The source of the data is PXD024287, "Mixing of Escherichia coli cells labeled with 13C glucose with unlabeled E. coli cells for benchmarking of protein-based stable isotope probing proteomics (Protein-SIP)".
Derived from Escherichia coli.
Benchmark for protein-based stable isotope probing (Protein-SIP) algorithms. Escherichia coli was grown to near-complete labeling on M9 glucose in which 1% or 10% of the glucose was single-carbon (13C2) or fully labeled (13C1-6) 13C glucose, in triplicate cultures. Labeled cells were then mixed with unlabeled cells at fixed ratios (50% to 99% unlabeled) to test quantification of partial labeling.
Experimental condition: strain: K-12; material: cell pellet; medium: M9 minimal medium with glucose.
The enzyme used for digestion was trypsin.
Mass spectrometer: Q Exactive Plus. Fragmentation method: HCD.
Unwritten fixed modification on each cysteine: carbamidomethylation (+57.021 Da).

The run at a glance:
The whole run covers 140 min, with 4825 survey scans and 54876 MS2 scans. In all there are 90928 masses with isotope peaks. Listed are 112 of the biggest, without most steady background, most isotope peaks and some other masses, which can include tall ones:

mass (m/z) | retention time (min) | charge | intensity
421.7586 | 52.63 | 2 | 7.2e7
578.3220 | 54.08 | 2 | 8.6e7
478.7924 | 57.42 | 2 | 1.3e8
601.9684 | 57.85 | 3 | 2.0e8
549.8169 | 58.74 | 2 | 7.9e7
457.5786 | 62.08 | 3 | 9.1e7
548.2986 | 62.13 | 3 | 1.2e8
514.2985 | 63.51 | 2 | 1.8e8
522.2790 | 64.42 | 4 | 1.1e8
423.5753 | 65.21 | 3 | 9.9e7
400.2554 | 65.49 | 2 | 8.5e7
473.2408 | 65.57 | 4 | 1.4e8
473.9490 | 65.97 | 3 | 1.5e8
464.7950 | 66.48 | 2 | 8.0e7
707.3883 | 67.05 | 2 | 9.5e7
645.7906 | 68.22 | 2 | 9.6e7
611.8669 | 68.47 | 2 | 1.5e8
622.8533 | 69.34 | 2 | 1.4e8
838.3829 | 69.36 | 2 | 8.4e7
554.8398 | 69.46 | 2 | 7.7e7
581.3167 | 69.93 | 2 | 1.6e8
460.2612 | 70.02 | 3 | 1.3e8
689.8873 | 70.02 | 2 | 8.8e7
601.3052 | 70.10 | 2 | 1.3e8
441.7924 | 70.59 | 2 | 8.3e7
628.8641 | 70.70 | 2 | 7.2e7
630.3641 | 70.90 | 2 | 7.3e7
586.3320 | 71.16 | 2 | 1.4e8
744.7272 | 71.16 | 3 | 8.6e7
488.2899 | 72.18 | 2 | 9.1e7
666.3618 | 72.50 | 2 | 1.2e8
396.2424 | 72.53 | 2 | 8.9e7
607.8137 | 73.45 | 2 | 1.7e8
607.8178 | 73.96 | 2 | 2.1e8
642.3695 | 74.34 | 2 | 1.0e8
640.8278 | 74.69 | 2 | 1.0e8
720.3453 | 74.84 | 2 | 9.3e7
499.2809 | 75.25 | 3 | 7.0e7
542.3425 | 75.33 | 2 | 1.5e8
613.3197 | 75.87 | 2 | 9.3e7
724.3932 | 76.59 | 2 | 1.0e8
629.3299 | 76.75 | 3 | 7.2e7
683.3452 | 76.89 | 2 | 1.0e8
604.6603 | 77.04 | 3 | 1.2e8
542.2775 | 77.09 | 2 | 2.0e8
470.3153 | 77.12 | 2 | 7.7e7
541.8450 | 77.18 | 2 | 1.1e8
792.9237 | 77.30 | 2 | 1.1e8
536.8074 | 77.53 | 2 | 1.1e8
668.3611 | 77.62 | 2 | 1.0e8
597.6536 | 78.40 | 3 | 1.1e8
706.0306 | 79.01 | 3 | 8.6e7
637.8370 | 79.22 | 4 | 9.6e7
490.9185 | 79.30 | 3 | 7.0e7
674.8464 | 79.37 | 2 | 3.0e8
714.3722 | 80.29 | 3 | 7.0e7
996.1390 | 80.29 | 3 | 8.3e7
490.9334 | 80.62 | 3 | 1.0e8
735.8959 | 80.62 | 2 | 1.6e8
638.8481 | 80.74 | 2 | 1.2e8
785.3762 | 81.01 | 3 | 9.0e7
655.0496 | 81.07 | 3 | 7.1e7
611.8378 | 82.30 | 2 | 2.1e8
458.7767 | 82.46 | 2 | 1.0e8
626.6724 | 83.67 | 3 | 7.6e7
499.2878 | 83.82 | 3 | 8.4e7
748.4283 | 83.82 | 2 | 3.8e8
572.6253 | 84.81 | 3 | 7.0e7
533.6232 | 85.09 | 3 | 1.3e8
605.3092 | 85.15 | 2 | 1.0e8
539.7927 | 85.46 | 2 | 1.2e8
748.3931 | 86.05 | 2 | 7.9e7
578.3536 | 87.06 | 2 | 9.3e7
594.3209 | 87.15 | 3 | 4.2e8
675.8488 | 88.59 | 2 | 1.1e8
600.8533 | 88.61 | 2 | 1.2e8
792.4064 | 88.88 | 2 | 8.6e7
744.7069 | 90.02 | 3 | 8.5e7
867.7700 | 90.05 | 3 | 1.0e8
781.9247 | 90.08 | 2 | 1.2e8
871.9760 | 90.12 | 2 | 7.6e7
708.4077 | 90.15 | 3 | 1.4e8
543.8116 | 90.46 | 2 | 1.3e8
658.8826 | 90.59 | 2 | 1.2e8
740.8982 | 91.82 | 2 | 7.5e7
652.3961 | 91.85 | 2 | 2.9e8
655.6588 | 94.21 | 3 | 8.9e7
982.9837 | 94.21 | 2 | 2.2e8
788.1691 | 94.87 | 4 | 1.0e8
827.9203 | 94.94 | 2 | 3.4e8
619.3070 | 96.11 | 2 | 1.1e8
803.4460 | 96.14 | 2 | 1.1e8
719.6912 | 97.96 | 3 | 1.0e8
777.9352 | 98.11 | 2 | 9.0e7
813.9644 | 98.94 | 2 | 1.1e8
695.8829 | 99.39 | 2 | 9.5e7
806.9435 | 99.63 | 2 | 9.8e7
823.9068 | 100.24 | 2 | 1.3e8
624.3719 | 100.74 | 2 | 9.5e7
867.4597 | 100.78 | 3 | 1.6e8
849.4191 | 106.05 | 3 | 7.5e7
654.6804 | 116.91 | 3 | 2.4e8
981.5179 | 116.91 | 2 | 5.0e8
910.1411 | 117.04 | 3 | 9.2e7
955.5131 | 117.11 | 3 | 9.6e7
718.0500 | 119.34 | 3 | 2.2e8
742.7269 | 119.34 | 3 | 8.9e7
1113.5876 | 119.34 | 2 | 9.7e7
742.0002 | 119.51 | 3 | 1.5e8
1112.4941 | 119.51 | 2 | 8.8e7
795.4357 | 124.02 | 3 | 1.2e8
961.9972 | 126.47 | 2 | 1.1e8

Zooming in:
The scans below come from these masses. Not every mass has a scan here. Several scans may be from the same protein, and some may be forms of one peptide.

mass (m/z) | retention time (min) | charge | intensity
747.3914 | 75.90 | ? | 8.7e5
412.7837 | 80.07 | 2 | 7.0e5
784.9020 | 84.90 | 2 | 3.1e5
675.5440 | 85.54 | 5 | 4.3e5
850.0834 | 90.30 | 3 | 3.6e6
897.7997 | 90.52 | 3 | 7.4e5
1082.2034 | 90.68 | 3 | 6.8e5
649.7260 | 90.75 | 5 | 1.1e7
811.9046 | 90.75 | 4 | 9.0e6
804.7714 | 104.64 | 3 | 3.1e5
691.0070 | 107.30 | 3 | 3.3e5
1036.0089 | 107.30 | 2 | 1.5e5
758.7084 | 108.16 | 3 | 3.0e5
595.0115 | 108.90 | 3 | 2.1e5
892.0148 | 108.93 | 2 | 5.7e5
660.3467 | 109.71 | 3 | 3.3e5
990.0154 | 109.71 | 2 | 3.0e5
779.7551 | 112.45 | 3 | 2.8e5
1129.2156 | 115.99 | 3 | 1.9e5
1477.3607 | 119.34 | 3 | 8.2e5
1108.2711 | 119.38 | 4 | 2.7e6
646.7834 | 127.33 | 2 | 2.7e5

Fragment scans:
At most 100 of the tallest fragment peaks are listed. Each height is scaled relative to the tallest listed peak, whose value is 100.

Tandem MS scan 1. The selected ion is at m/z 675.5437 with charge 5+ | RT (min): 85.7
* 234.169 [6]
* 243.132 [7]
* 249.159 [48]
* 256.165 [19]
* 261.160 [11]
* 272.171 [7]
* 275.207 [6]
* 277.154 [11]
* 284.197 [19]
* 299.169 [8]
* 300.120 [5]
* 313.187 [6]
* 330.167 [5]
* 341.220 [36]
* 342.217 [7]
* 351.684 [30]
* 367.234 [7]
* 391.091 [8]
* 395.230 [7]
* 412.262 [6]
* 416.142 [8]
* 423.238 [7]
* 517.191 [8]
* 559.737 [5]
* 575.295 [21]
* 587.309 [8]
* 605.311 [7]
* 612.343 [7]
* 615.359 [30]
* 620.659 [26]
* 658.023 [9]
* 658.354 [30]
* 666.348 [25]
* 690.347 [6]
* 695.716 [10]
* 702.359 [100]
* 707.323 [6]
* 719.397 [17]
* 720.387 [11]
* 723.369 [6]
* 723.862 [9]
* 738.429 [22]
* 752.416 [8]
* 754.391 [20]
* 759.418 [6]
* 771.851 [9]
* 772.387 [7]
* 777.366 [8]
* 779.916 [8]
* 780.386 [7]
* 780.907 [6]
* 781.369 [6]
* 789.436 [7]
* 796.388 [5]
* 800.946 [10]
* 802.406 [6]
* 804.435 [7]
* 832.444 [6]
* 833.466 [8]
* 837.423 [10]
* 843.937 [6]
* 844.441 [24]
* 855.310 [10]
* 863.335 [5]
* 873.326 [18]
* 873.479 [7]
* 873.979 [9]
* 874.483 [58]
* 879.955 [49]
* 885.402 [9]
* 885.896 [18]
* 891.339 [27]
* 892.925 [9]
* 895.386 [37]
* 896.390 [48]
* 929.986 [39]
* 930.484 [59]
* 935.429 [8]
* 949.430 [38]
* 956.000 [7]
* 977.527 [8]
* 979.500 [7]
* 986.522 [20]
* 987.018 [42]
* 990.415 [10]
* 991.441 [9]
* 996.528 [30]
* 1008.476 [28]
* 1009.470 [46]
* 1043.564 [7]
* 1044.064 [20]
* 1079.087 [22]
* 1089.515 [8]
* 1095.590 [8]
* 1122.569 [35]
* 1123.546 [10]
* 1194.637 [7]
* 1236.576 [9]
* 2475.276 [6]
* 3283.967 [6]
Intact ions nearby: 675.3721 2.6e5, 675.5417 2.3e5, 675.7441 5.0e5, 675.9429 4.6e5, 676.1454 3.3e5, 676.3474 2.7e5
Shortlist:
* DANDTGSTEVQVALLTAQIN(deam)HLQGHFAEHKK [55%]
* DANDTGSTEVQVALLTAQ(deam)INHLQGHFAEHKK [45%]
The site of the modification is ambiguous.
Source protein: Small ribosomal subunit protein uS15 (rpsO, P0ADZ4)
Assignments under the best match:
275.207: y2
284.197: int VAL
299.169: int QVA
313.187: int AQI
330.167: int TEV
412.262: y3
416.142: b4
517.191: b5
612.343: y5
620.659: y16^3+
658.354: y17^3+
666.348: y11^2+
723.862: y12^2+
759.418: y6
844.441: y14^2+
863.335: a9
873.326: b9-H2O
879.955: y15^2+
891.339: b9
930.484: y16^2+
987.018: y17^2+
990.415: b10
1043.564: y18^2+
1079.087: y19^2+
1194.637: y10

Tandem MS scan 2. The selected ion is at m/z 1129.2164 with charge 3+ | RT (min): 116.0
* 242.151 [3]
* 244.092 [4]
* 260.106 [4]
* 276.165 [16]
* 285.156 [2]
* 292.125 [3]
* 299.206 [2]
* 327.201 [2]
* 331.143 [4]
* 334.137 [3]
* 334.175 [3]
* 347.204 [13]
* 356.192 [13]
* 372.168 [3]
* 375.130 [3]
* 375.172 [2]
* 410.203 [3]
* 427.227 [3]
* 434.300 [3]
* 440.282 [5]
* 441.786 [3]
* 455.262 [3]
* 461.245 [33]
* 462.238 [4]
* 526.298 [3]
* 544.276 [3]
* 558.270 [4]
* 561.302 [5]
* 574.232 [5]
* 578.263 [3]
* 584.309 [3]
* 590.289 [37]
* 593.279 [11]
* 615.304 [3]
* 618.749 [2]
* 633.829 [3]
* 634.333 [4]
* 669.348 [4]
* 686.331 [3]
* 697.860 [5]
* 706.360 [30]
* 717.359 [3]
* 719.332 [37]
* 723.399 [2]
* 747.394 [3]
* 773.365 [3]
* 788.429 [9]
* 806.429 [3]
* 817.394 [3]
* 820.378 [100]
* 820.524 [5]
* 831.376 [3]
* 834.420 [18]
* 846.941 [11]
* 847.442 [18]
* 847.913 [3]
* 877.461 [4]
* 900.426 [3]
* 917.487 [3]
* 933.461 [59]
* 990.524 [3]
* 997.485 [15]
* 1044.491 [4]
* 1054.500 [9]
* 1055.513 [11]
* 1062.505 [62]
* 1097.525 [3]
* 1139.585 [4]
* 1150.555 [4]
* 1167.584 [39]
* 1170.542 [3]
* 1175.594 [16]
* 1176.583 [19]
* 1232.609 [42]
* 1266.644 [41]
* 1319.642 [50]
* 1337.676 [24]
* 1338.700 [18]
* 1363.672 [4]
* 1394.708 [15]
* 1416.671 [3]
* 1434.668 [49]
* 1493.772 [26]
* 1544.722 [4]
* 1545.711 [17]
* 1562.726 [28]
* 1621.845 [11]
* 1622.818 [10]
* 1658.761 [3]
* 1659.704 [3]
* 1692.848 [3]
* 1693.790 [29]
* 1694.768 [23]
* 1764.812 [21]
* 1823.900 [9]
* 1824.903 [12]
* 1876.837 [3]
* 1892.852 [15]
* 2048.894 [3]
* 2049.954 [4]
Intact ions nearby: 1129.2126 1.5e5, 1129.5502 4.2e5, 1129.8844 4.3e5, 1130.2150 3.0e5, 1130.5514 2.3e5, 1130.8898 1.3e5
Shortlist:
* KMDAFIQYGIVAGVQAMQDSGLEITEENATR [99%]
Source protein: 3-oxoacyl-[acyl-carrier-protein] synthase 2 (fabF, P0AAI7)
Assignments:
242.151: int IQ
244.092: int QD
260.106: int MQ
276.165: y2
285.156: int GVQ
327.201: int VAGV
331.143: int QAM
334.137: int DAF
334.175: int YGI
347.204: y3
356.192: int AGVQ
375.130: int MQD
375.172: b3
461.245: y4
590.289: y5
593.279: b5
633.829: b11^2+
634.333: b11^2+ isotope
669.348: b12^2+
697.860: b13^2+
706.360: b6
719.332: y6
747.394: b14^2+
773.365: y14-NH3^2+
817.394: b7-NH3
820.378: y7
834.420: b7
846.941: b16^2+
847.442: b16^2+ isotope
933.461: y8
997.485: b8
1044.491: y9-H2O
1054.500: b9
1062.505: y9
1097.525: b21-NH3^2+
1139.585: a10
1150.555: b10-NH3
1167.584: b10
1175.594: y10
1232.609: y11
1266.644: b11
1319.642: y12
1337.676: b12
1394.708: b13
1416.671: y13-H2O
1434.668: y13
1493.772: b14
1544.722: y14-H2O
1545.711: y14-NH3
1562.726: y14
1621.845: b15
1693.790: y15
1764.812: y16
1823.900: b17
1824.903: b17 isotope
1892.852: y17
2049.954: b19-NH3

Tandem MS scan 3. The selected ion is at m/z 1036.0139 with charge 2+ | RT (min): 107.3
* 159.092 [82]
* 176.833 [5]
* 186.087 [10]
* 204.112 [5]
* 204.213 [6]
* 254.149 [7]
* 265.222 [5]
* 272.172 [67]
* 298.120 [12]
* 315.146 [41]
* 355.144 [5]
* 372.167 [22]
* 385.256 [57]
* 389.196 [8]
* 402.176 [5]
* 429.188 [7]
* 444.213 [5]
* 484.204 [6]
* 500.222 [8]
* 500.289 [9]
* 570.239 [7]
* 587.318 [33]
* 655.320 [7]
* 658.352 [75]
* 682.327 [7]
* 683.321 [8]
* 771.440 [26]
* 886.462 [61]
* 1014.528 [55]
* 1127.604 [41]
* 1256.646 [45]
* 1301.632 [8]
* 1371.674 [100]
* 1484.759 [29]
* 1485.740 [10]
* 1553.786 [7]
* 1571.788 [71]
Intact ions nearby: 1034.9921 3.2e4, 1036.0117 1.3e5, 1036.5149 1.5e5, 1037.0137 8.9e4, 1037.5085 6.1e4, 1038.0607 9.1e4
Shortlist:
* ANWQSIDELQDIASDLPR [90%]
Source protein: Protein YecM (yecM, P52007)
Assignments:
159.092: immonium W
186.087: b2
272.172: y2
315.146: int WQ
355.144: b3-NH3
372.167: b3
385.256: y3
402.176: int WQS
429.188: int NWQ
500.222: b4
587.318: y5
658.352: y6
682.327: b6-H2O
683.321: b6-NH3
771.440: y7
886.462: y8
1014.528: y9
1127.604: y10
1256.646: y11
1371.674: y12
1484.759: y13
1553.786: y14-H2O
1571.788: y14

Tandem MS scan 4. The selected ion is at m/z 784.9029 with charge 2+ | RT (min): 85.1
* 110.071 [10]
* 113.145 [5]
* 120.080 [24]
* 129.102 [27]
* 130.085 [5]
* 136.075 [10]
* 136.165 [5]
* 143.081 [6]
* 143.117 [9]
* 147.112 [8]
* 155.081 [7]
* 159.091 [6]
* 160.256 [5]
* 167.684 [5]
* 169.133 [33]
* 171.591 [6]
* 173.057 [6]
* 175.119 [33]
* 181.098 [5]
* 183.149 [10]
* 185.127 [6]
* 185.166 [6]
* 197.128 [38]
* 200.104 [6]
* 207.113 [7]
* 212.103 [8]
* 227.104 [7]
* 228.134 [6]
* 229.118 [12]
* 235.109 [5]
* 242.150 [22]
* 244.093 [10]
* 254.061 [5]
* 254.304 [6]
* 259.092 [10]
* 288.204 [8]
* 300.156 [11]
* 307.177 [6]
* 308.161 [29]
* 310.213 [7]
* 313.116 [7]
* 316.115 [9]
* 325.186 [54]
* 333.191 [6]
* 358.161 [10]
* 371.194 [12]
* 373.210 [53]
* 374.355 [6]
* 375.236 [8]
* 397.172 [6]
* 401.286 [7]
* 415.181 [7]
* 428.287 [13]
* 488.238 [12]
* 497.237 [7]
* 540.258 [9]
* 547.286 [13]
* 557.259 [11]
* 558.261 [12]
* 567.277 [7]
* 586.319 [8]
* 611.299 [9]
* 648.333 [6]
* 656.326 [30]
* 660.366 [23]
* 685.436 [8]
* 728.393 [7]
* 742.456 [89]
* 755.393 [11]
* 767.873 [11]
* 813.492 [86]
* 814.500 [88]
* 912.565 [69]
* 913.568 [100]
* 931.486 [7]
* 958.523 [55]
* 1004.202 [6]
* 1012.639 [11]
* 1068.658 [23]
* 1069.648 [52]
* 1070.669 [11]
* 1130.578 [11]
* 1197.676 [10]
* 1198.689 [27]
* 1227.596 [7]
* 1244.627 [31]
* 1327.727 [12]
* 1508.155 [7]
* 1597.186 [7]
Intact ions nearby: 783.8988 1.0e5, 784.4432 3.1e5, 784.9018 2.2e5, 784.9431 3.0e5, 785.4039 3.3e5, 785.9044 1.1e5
Shortlist:
* NPINGDPIFLDPEK [99%]
Source protein: Queuine tRNA-ribosyltransferase (tgt, P0A849)
Assignments:
120.080: immonium F
129.102: y1-H2O
130.085: y1-NH3
147.112: y1
212.103: b2
307.177: b3-H2O
308.161: b3-NH3
325.186: b3
373.210: y3
488.238: y4
958.523: y8
1130.578: y10
1227.596: y11-NH3
1244.627: y11

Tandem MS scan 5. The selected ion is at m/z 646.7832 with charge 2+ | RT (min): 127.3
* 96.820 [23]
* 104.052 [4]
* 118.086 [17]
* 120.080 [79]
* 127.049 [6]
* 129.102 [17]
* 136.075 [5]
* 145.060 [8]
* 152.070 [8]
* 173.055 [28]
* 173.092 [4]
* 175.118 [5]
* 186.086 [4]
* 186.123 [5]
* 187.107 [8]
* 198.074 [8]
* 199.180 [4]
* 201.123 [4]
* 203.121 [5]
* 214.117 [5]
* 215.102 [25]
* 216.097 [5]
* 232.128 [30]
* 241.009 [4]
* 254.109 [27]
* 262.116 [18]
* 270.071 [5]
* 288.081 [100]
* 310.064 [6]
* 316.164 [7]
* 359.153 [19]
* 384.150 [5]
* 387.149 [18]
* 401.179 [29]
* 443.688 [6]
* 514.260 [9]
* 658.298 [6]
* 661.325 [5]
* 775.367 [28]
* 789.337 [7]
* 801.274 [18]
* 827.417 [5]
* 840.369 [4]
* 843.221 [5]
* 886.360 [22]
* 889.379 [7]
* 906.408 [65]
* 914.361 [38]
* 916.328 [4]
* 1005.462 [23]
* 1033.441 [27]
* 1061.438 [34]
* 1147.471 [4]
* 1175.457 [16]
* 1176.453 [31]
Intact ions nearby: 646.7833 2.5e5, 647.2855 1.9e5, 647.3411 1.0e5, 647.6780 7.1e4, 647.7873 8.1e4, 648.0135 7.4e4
Shortlist: not identified

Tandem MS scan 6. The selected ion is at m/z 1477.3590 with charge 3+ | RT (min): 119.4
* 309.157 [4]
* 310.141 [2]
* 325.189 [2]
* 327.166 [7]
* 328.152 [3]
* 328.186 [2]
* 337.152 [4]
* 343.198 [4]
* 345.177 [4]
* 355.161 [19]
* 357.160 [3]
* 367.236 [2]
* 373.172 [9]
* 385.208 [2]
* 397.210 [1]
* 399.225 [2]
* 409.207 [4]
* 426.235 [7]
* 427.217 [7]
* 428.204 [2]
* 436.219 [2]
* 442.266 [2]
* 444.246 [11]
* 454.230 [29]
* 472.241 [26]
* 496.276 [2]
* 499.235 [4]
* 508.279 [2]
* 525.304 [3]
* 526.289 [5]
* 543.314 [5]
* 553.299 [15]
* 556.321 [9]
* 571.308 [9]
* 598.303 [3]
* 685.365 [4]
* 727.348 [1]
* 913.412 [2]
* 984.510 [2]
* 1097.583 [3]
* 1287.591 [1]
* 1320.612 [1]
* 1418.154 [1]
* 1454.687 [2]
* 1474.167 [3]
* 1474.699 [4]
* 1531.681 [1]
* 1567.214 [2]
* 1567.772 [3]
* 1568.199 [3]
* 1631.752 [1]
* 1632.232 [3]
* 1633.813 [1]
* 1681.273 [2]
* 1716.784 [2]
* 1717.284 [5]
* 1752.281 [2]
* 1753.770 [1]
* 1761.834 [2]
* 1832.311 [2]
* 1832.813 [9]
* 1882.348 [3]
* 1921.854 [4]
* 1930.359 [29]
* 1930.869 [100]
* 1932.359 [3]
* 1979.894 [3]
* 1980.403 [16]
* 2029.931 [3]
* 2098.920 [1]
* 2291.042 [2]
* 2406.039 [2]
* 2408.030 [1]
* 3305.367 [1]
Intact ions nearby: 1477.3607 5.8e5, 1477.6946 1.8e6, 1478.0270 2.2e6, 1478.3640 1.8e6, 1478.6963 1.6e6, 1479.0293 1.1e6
Shortlist:
* EGSVVVPVCAAVEADIAELDDEERDEFMQELGLEEPGLNR [90%]
Source protein: Ribosome-binding ATPase YchF (ychF, P0ABU3)
Assignments:
343.198: int GSVV
345.177: a4
355.161: b4-H2O
357.160: int PVC
373.172: b4
397.210: int EPGL
444.246: a5
454.230: b5-H2O
472.241: b5
499.235: int PVCAA
543.314: a6
553.299: b6-H2O
556.321: y5
571.308: b6
598.303: int PVCAAV
685.365: y6
984.510: y9
1097.583: y10
1474.167: y25^2+
1531.681: y26^2+
1567.214: y27^2+
1631.752: y28^2+
1681.273: y29^2+
1716.784: y30^2+
1717.284: y30^2+ isotope
1752.281: b32^2+
1761.834: y15
1832.311: y32^2+
1921.854: y34-NH3^2+
1930.359: y34^2+
1930.869: y34^2+ isotope
1979.894: y35^2+
2291.042: y19

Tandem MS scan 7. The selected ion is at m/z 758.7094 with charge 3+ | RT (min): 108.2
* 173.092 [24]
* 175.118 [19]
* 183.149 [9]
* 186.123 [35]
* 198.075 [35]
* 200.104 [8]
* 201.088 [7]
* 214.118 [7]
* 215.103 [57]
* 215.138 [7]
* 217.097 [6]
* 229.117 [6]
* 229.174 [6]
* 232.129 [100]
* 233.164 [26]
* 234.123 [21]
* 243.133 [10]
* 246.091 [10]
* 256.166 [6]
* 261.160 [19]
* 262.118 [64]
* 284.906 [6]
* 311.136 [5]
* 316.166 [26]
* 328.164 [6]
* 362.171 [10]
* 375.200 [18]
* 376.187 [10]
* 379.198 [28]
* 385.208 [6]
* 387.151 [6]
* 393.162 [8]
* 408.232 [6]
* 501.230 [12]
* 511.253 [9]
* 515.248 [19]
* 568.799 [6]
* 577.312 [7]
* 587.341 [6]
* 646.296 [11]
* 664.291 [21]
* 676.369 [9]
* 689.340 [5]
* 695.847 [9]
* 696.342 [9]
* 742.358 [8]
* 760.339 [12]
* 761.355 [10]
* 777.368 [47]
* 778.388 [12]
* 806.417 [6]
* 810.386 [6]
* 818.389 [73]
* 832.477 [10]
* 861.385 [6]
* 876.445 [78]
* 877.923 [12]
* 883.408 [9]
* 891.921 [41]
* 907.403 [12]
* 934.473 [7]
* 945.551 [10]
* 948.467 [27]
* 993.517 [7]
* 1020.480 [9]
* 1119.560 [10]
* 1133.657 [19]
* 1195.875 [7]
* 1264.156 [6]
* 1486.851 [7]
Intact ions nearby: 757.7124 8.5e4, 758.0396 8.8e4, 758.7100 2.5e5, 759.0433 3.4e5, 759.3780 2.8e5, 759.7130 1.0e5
Shortlist:
* AEGKDYIVKDGDVMNFLFNV [99%]
Source protein: Ribosome-binding ATPase YchF (ychF, P0ABU3)
Assignments:
173.092: a2
186.123: int GK
201.088: b2
214.118: y2-H2O
215.103: y2-NH3
232.129: y2
233.164: int FL-CO
234.123: int NF-CO
246.091: int MN
261.160: int FL
262.118: int NF
362.171: y3-NH3
375.200: int NFL
379.198: y3
387.151: int DGDV
393.162: int MNF
501.230: b5
664.291: b6
695.847: b13^2+
760.339: b7-NH3
761.355: b14^2+
777.368: b7
818.389: b15^2+
876.445: b8
883.408: b16-NH3^2+
891.921: b16^2+
948.467: b17^2+
1119.560: b10

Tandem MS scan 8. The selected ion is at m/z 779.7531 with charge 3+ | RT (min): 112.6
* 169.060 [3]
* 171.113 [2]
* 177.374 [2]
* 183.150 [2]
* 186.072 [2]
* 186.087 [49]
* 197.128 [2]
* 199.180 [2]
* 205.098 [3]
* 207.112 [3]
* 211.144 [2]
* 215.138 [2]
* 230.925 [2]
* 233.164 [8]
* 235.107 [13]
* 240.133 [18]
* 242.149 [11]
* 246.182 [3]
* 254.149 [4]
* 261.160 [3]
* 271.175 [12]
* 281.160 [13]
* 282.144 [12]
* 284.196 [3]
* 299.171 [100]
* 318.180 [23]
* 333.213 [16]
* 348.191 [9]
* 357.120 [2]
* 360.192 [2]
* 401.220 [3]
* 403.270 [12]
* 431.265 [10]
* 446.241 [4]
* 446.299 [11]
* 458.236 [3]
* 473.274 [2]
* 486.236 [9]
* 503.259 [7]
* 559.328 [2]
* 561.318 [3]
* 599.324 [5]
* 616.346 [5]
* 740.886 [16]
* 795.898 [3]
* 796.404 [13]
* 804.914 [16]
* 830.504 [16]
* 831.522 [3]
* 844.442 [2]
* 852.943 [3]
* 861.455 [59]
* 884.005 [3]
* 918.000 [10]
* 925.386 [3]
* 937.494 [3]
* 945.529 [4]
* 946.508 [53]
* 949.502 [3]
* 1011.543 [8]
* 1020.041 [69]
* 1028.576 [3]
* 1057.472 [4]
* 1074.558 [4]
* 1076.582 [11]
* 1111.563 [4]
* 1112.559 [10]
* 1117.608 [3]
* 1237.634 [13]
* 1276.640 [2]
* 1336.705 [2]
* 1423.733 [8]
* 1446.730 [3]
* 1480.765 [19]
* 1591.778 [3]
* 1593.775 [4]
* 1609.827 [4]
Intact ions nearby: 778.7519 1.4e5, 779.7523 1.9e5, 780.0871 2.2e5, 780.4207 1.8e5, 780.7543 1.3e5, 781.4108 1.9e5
Shortlist:
* NALFGIIQGSVYEDLRDISVK [99%]
Source protein: Queuine tRNA-ribosyltransferase (tgt, P0A849)
Assignments:
169.060: b2-NH3
171.113: int GI
186.087: b2
205.098: int FG
215.138: y4-NH3^2+
233.164: int LF-CO
242.149: int IQ
246.182: y2
261.160: int LF
271.175: a3
281.160: y5^2+
282.144: b3-NH3
284.196: int GII
299.171: b3
318.180: int LFG
333.213: y3
431.265: int LFGI
446.241: b4
446.299: y4
473.274: y8^2+
486.236: b5-NH3
503.259: b5
561.318: y5
599.324: b6-NH3
616.346: b6
740.886: y13^2+
795.898: y14-H2O^2+
796.404: y14-NH3^2+
804.914: y14^2+
830.504: y7
852.943: y15-NH3^2+
861.455: y15^2+
918.000: y16^2+
945.529: y8
946.508: y17^2+
1011.543: y18-NH3^2+
1020.041: y18^2+
1074.558: y9
1076.582: y19^2+
1237.634: y10
1336.705: y11
1423.733: y12
1480.765: y13
1591.778: y14-NH3

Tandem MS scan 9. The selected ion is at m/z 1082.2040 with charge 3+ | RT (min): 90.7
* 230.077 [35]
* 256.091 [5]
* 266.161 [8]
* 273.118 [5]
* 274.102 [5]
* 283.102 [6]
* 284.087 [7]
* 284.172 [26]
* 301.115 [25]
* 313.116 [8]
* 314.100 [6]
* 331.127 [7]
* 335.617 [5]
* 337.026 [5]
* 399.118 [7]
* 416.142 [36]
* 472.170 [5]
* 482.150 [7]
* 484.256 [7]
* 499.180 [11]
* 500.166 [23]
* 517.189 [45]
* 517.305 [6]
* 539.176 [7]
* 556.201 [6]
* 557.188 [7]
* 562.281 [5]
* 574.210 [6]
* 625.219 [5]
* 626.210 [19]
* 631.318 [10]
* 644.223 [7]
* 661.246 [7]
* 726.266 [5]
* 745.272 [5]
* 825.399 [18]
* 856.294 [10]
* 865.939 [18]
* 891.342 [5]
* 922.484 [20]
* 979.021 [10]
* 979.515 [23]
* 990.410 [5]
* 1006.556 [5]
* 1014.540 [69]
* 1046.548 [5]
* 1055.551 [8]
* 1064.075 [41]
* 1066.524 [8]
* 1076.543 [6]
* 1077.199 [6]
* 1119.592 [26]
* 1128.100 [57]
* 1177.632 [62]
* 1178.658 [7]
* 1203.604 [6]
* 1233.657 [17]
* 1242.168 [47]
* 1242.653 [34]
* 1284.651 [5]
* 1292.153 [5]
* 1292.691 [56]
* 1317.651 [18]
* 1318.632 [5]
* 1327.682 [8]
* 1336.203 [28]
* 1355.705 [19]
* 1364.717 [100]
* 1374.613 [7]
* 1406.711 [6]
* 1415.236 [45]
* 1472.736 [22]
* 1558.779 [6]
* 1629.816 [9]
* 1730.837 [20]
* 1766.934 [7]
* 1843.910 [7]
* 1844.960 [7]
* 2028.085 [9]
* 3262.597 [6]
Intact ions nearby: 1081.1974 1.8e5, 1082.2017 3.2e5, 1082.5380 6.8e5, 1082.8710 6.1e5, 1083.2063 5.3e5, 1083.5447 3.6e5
Shortlist:
* DANDTGSTEVQVALLTAQINHLQGHFAEHK [98%]
Source protein: Small ribosomal subunit protein uS15 (rpsO, P0ADZ4)
Assignments:
230.077: int ND
256.091: int DTG-H2O
266.161: y2-H2O
273.118: a3
274.102: int DTG
283.102: b3-H2O
284.087: b3-NH3
284.172: y2
301.115: b3
313.116: int NDT-H2O
331.127: int NDT
399.118: b4-NH3
416.142: b4
484.256: y4
499.180: b5-H2O
500.166: b5-NH3
517.189: b5
556.201: b6-H2O
557.188: b6-NH3
574.210: b6
631.318: y5
644.223: b7-NH3
661.246: b7
745.272: b8-NH3
825.399: y7
865.939: y15^2+
891.342: b9
922.484: y16^2+
979.021: y17^2+
979.515: y17^2+ isotope
990.410: b10
1014.540: y18^2+
1055.551: y19-NH3^2+
1064.075: y19^2+
1066.524: y9
1076.543: parent-NH3^3+
1119.592: y20-NH3^2+
1128.100: y20^2+
1177.632: y21^2+
1203.604: y10
1233.657: y22-NH3^2+
1242.168: y22^2+
1292.691: y23^2+
1317.651: y11
1327.682: y24-NH3^2+
1336.203: y24^2+
1355.705: y25-H2O^2+
1364.717: y25^2+
1406.711: y26-NH3^2+
1415.236: y26^2+
1472.736: y27^2+
1558.779: y13
1629.816: y14
2028.085: y18

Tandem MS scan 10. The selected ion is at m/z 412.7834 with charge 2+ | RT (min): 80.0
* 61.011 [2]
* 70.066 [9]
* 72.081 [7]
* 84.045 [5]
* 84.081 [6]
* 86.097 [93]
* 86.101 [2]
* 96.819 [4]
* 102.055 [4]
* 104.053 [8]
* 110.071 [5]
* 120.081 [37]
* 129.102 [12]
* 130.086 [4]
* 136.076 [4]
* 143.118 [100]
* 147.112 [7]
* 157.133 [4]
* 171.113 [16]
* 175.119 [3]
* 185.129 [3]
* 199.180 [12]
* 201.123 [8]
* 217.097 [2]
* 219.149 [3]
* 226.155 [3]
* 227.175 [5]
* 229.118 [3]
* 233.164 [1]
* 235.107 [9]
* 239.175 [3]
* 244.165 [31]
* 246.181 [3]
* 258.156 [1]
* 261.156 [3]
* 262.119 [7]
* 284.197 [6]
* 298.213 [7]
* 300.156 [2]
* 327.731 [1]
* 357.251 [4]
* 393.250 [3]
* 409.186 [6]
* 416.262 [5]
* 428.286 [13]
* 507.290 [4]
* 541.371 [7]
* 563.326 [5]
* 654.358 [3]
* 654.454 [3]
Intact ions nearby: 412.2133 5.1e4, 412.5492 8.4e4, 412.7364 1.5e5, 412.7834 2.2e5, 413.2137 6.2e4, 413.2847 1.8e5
Shortlist:
* GLLIALPK [99%]
Source protein: Translocation and assembly module subunit TamB (tamB, P39321)
Assignments:
70.066: immonium P
84.081: immonium K-NH3
86.097: immonium L/I
129.102: y1-H2O
130.086: y1-NH3
143.118: a2
147.112: y1
157.133: int IA-CO
171.113: b2
185.129: int IA
199.180: int LL-CO
226.155: y2-H2O
227.175: int LL
244.165: y2
284.197: b3
298.213: int LIA
327.731: y6^2+
357.251: y3
428.286: y4
541.371: y5
654.454: y6

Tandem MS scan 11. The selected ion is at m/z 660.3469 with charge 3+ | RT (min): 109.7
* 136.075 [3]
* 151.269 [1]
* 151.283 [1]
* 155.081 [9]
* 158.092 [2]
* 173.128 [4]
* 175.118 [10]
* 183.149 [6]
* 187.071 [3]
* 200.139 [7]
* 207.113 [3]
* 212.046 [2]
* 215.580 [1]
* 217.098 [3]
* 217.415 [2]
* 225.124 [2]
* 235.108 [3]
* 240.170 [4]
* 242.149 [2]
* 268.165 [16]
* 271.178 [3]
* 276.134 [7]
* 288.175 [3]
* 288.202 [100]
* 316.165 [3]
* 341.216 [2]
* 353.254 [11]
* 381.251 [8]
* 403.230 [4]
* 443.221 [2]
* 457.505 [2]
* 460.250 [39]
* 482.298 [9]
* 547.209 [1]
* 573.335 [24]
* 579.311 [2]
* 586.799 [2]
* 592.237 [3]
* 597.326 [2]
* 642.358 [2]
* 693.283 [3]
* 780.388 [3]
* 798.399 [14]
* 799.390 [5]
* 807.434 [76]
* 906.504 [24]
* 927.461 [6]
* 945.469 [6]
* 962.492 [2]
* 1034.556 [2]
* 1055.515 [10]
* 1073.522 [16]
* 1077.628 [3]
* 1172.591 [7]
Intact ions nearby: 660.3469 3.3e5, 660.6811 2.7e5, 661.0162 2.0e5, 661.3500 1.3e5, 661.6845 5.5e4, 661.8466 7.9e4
Shortlist:
* GPILTDSGGFQVFSLGDIR [99%]
Source protein: Queuine tRNA-ribosyltransferase (tgt, P0A849)
Assignments:
155.081: b2
158.092: y1-NH3
175.118: y1
207.113: int FS-CO
217.098: int FS-H2O
235.108: int FS
240.170: a3
268.165: b3
271.178: y2-NH3
276.134: int FQ
288.202: y2
353.254: a4
381.251: b4
403.230: y3
443.221: y4-NH3
460.250: y4
482.298: b5
573.335: y5
579.311: b6-H2O
597.326: b6
642.358: y6-H2O
780.388: b9-H2O
798.399: b9
807.434: y7
906.504: y8
927.461: b10-H2O
945.469: b10
1034.556: y9
1055.515: b11-H2O
1073.522: b11
1172.591: b12

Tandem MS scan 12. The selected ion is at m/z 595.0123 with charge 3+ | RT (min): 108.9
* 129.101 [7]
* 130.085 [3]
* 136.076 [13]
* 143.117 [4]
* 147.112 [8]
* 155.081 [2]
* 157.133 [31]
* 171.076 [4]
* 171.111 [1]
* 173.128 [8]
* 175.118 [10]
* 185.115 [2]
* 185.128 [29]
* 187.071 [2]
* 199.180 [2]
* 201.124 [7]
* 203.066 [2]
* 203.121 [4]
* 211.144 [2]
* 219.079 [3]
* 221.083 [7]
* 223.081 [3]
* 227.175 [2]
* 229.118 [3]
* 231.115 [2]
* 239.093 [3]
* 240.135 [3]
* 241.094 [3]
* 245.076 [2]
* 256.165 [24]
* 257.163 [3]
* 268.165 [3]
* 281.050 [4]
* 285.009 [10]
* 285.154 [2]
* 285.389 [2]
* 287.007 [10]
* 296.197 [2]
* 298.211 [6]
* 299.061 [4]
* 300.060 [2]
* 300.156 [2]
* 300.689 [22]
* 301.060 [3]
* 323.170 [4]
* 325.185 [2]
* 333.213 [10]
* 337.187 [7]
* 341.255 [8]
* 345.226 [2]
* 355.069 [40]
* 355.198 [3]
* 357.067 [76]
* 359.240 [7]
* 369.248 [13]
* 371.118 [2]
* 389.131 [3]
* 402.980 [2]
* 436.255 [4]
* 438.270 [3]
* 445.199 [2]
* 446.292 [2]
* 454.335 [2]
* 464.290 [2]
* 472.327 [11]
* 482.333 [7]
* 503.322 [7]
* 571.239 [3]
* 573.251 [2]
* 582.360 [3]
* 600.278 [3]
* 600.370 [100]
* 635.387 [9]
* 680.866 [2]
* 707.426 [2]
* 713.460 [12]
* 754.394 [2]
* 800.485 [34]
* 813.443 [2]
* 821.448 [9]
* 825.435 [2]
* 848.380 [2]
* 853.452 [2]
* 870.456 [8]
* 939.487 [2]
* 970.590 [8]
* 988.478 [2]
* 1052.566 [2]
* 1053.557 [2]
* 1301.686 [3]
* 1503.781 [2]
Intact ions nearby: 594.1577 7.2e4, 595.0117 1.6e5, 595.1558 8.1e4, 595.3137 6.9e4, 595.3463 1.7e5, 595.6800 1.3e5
Shortlist:
* ALALLSDEGLSLPGISVK [99%]
Source protein: Protein YecM (yecM, P52007)
Assignments:
129.101: y1-H2O
130.085: y1-NH3
143.117: int GL-CO
147.112: y1
155.081: int PG
157.133: a2
171.111: int GL
173.128: int LS-CO
185.128: b2
187.071: int EG
199.180: int LL-CO
201.124: int LS
203.066: int SD
211.144: int LP
227.175: int LL
245.076: int DE
256.165: b3
268.165: int LPG
298.211: int LAL
300.156: int EGL
300.689: y6^2+
333.213: y3
341.255: a4
355.198: int SLPG
369.248: b4
389.131: int SDEG
446.292: y4
454.335: a5
482.333: b5
503.322: y5
582.360: y6-H2O
600.370: y6
713.460: y7
800.485: y8
870.456: b9
970.590: y10
1052.566: b11-H2O
1301.686: y13
Another precursor seems to contribute: AGGVFTDEAIDAYIALR, charge 3, m/z 594.64; its peaks: y1 175.118, b4 285.154, y3 359.240, y5 635.387, y7 821.448, b9 848.380

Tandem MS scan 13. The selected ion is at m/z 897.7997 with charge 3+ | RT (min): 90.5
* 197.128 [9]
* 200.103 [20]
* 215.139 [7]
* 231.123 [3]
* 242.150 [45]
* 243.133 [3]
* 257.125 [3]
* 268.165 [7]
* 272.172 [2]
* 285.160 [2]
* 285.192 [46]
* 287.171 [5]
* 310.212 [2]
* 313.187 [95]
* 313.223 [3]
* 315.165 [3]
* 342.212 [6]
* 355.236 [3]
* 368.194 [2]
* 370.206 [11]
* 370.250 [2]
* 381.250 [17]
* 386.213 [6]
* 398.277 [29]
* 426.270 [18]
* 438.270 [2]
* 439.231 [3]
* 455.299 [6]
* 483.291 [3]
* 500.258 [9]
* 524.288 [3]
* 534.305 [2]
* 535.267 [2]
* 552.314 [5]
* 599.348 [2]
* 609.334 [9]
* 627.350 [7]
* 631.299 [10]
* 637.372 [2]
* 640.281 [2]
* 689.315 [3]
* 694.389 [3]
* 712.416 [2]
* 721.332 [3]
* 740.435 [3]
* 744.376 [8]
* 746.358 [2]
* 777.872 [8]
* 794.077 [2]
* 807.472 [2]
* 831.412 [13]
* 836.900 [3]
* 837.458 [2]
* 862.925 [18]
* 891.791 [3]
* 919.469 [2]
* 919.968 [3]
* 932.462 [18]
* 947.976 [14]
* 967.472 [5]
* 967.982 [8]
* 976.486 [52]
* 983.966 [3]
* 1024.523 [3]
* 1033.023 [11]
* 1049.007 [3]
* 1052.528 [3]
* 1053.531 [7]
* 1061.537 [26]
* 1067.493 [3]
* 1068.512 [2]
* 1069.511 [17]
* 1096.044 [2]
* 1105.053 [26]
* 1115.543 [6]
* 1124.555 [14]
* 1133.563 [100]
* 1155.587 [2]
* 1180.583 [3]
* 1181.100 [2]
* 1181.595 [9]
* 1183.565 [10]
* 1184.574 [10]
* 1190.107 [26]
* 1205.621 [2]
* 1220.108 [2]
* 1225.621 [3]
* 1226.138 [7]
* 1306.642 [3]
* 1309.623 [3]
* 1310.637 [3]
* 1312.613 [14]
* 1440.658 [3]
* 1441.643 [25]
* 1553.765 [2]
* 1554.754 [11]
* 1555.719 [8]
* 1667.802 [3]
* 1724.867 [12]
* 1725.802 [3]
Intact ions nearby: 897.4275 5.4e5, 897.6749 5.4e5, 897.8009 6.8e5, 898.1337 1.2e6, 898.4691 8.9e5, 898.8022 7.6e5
Shortlist:
* IGAAIGSGIGGLGLIEENHTSLMNGGPR [99%]
Source protein: 3-oxoacyl-[acyl-carrier-protein] synthase 2 (fabF, P0AAI7)
Assignments:
200.103: int GAA
215.139: int IE-CO
242.150: b3
243.133: int IE
272.172: y2
285.192: a4
313.187: b4
315.165: int IGSG
386.213: y4
398.277: a5
426.270: b5
439.231: int HTSL
455.299: a6
483.291: b6
500.258: y5
535.267: y10^2+
552.314: b7-H2O
599.348: a8
609.334: b8-H2O
627.350: b8
631.299: y6
721.332: y13^2+
740.435: b9
744.376: y7
777.872: y14^2+
831.412: y8
862.925: y16^2+
891.791: parent-H2O^3+
919.469: y17^2+
919.968: y17^2+ isotope
932.462: y9
947.976: y18^2+
967.472: y19-H2O^2+
967.982: y19-NH3^2+
976.486: y19^2+
1024.523: y20-NH3^2+
1033.023: y20^2+
1052.528: y21-H2O^2+
1061.537: y21^2+
1069.511: y10
1096.044: y22-H2O^2+
1105.053: y22^2+
1124.555: y23-H2O^2+
1133.563: y23^2+
1181.100: y24-H2O^2+
1181.595: y24-NH3^2+
1183.565: y11
1184.574: y11 isotope
1190.107: y24^2+
1225.621: y25^2+
1312.613: y12
1441.643: y13
1554.754: y14
1667.802: y15

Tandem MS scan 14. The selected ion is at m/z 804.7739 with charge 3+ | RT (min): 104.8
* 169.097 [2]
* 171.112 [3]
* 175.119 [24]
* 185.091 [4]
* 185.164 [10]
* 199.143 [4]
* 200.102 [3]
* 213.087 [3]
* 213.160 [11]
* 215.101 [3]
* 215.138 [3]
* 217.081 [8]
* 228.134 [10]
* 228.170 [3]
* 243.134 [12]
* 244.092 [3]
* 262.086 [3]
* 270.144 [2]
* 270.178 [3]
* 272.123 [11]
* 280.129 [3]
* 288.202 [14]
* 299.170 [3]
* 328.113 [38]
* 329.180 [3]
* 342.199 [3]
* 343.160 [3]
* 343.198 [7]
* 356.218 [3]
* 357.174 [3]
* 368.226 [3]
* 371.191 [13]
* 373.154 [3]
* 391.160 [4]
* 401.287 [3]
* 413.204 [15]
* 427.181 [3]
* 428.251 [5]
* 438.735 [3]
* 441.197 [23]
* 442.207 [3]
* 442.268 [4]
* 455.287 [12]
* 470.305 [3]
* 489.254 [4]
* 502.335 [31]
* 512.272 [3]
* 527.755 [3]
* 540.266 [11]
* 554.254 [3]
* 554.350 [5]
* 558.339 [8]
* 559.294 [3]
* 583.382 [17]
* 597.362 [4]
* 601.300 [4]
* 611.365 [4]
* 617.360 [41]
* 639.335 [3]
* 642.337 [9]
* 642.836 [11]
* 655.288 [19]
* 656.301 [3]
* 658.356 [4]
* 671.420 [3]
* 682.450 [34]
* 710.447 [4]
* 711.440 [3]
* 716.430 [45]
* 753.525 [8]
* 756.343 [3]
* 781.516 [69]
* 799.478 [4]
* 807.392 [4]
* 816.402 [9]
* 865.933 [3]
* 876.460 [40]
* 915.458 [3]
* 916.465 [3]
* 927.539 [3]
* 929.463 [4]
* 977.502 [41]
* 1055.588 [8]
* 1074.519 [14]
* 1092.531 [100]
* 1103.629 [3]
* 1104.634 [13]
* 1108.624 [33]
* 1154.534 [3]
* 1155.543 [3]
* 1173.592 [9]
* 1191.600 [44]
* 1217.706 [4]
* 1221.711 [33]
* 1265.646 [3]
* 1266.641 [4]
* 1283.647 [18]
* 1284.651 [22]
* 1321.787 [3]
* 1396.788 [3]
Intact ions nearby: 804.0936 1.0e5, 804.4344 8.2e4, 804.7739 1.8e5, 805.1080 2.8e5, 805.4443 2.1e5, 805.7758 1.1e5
Shortlist:
* VKIEIVVPDDIVDTCVDTIIR [99%]
Source protein: Nitrogen regulatory protein P-II 1 (glnB, P0A9Z3)
Assignments:
175.119: y1
185.091: int PD-CO
185.164: int IV-CO
199.143: int VV
213.087: int PD
213.160: int IV
215.101: int VD
215.138: int TI
217.081: int DT
228.170: b2
243.134: int IE
262.086: int TC
288.202: y2
328.113: int PDD
342.199: int EIV
356.218: int IEI
401.287: y3
427.181: int VPDD
438.735: y7^2+
441.197: int PDDI
455.287: int IEIV
489.254: y8^2+
502.335: y4
540.266: int PDDIV
583.382: b5
611.365: b11^2+
617.360: y5
682.450: b6
716.430: y6
753.525: a7
781.516: b7
807.392: y14-H2O^2+
816.402: y14^2+
865.933: y15^2+
876.460: y7
915.458: y16^2+
977.502: y8
1074.519: y9-H2O
1092.531: y9
1108.624: b10
1173.592: y10-H2O
1191.600: y10
1221.711: b11

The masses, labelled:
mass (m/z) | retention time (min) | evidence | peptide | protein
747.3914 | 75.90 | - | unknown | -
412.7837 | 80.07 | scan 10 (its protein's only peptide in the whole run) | GLLIALPK | tamB (rests on one peptide)
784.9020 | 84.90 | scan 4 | NPINGDPIFLDPEK | tgt
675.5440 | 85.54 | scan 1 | DANDTGSTEVQVALLTAQIN(deam)HLQGHFAEHKK (site uncertain) | rpsO
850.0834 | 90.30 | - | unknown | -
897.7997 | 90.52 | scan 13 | IGAAIGSGIGGLGLIEENHTSLMNGGPR | fabF
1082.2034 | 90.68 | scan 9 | DANDTGSTEVQVALLTAQINHLQGHFAEHK | rpsO
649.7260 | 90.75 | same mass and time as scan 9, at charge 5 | DANDTGSTEVQVALLTAQINHLQGHFAEHK | rpsO
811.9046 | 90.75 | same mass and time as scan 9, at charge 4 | DANDTGSTEVQVALLTAQINHLQGHFAEHK | rpsO
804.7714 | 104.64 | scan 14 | VKIEIVVPDDIVDTCVDTIIR | glnB
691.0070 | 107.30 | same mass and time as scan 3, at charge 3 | ANWQSIDELQDIASDLPR | yecM
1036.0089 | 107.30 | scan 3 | ANWQSIDELQDIASDLPR | yecM
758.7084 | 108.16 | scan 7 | AEGKDYIVKDGDVMNFLFNV | ychF
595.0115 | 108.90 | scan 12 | ALALLSDEGLSLPGISVK | yecM
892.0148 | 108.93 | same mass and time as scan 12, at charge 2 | ALALLSDEGLSLPGISVK | yecM
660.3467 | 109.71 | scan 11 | GPILTDSGGFQVFSLGDIR | tgt
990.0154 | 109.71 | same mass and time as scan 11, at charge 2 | GPILTDSGGFQVFSLGDIR | tgt
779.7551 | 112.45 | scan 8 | NALFGIIQGSVYEDLRDISVK | tgt
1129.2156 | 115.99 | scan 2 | KMDAFIQYGIVAGVQAMQDSGLEITEENATR | fabF
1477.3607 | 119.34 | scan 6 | EGSVVVPVCAAVEADIAELDDEERDEFMQELGLEEPGLNR | ychF
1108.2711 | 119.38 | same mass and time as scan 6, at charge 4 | EGSVVVPVCAAVEADIAELDDEERDEFMQELGLEEPGLNR | ychF
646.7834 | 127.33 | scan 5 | unknown | -

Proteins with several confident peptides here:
- Scans 1 and 9: 2 peptides of Small ribosomal subunit protein uS15 (rpsO, P0ADZ4). These scans cover residues 18-48 of its 89 residues.
- Scans 2 and 13: 2 peptides of 3-oxoacyl-[acyl-carrier-protein] synthase 2 (fabF, P0AAI7). These scans cover residues 70-128 of its 413 residues.
- Scans 3 and 12: 2 peptides of Protein YecM (yecM, P52007). These scans cover residues 2-19 and 129-146 of its 188 residues.
- Scans 4, 8 and 11: 3 peptides of Queuine tRNA-ribosyltransferase (tgt, P0A849). These scans cover residues 84-102, 113-126 and 180-200 of its 375 residues.
- Scans 6 and 7: 2 peptides of Ribosome-binding ATPase YchF (ychF, P0ABU3). These scans cover residues 229-268 and 344-363 of its 363 residues.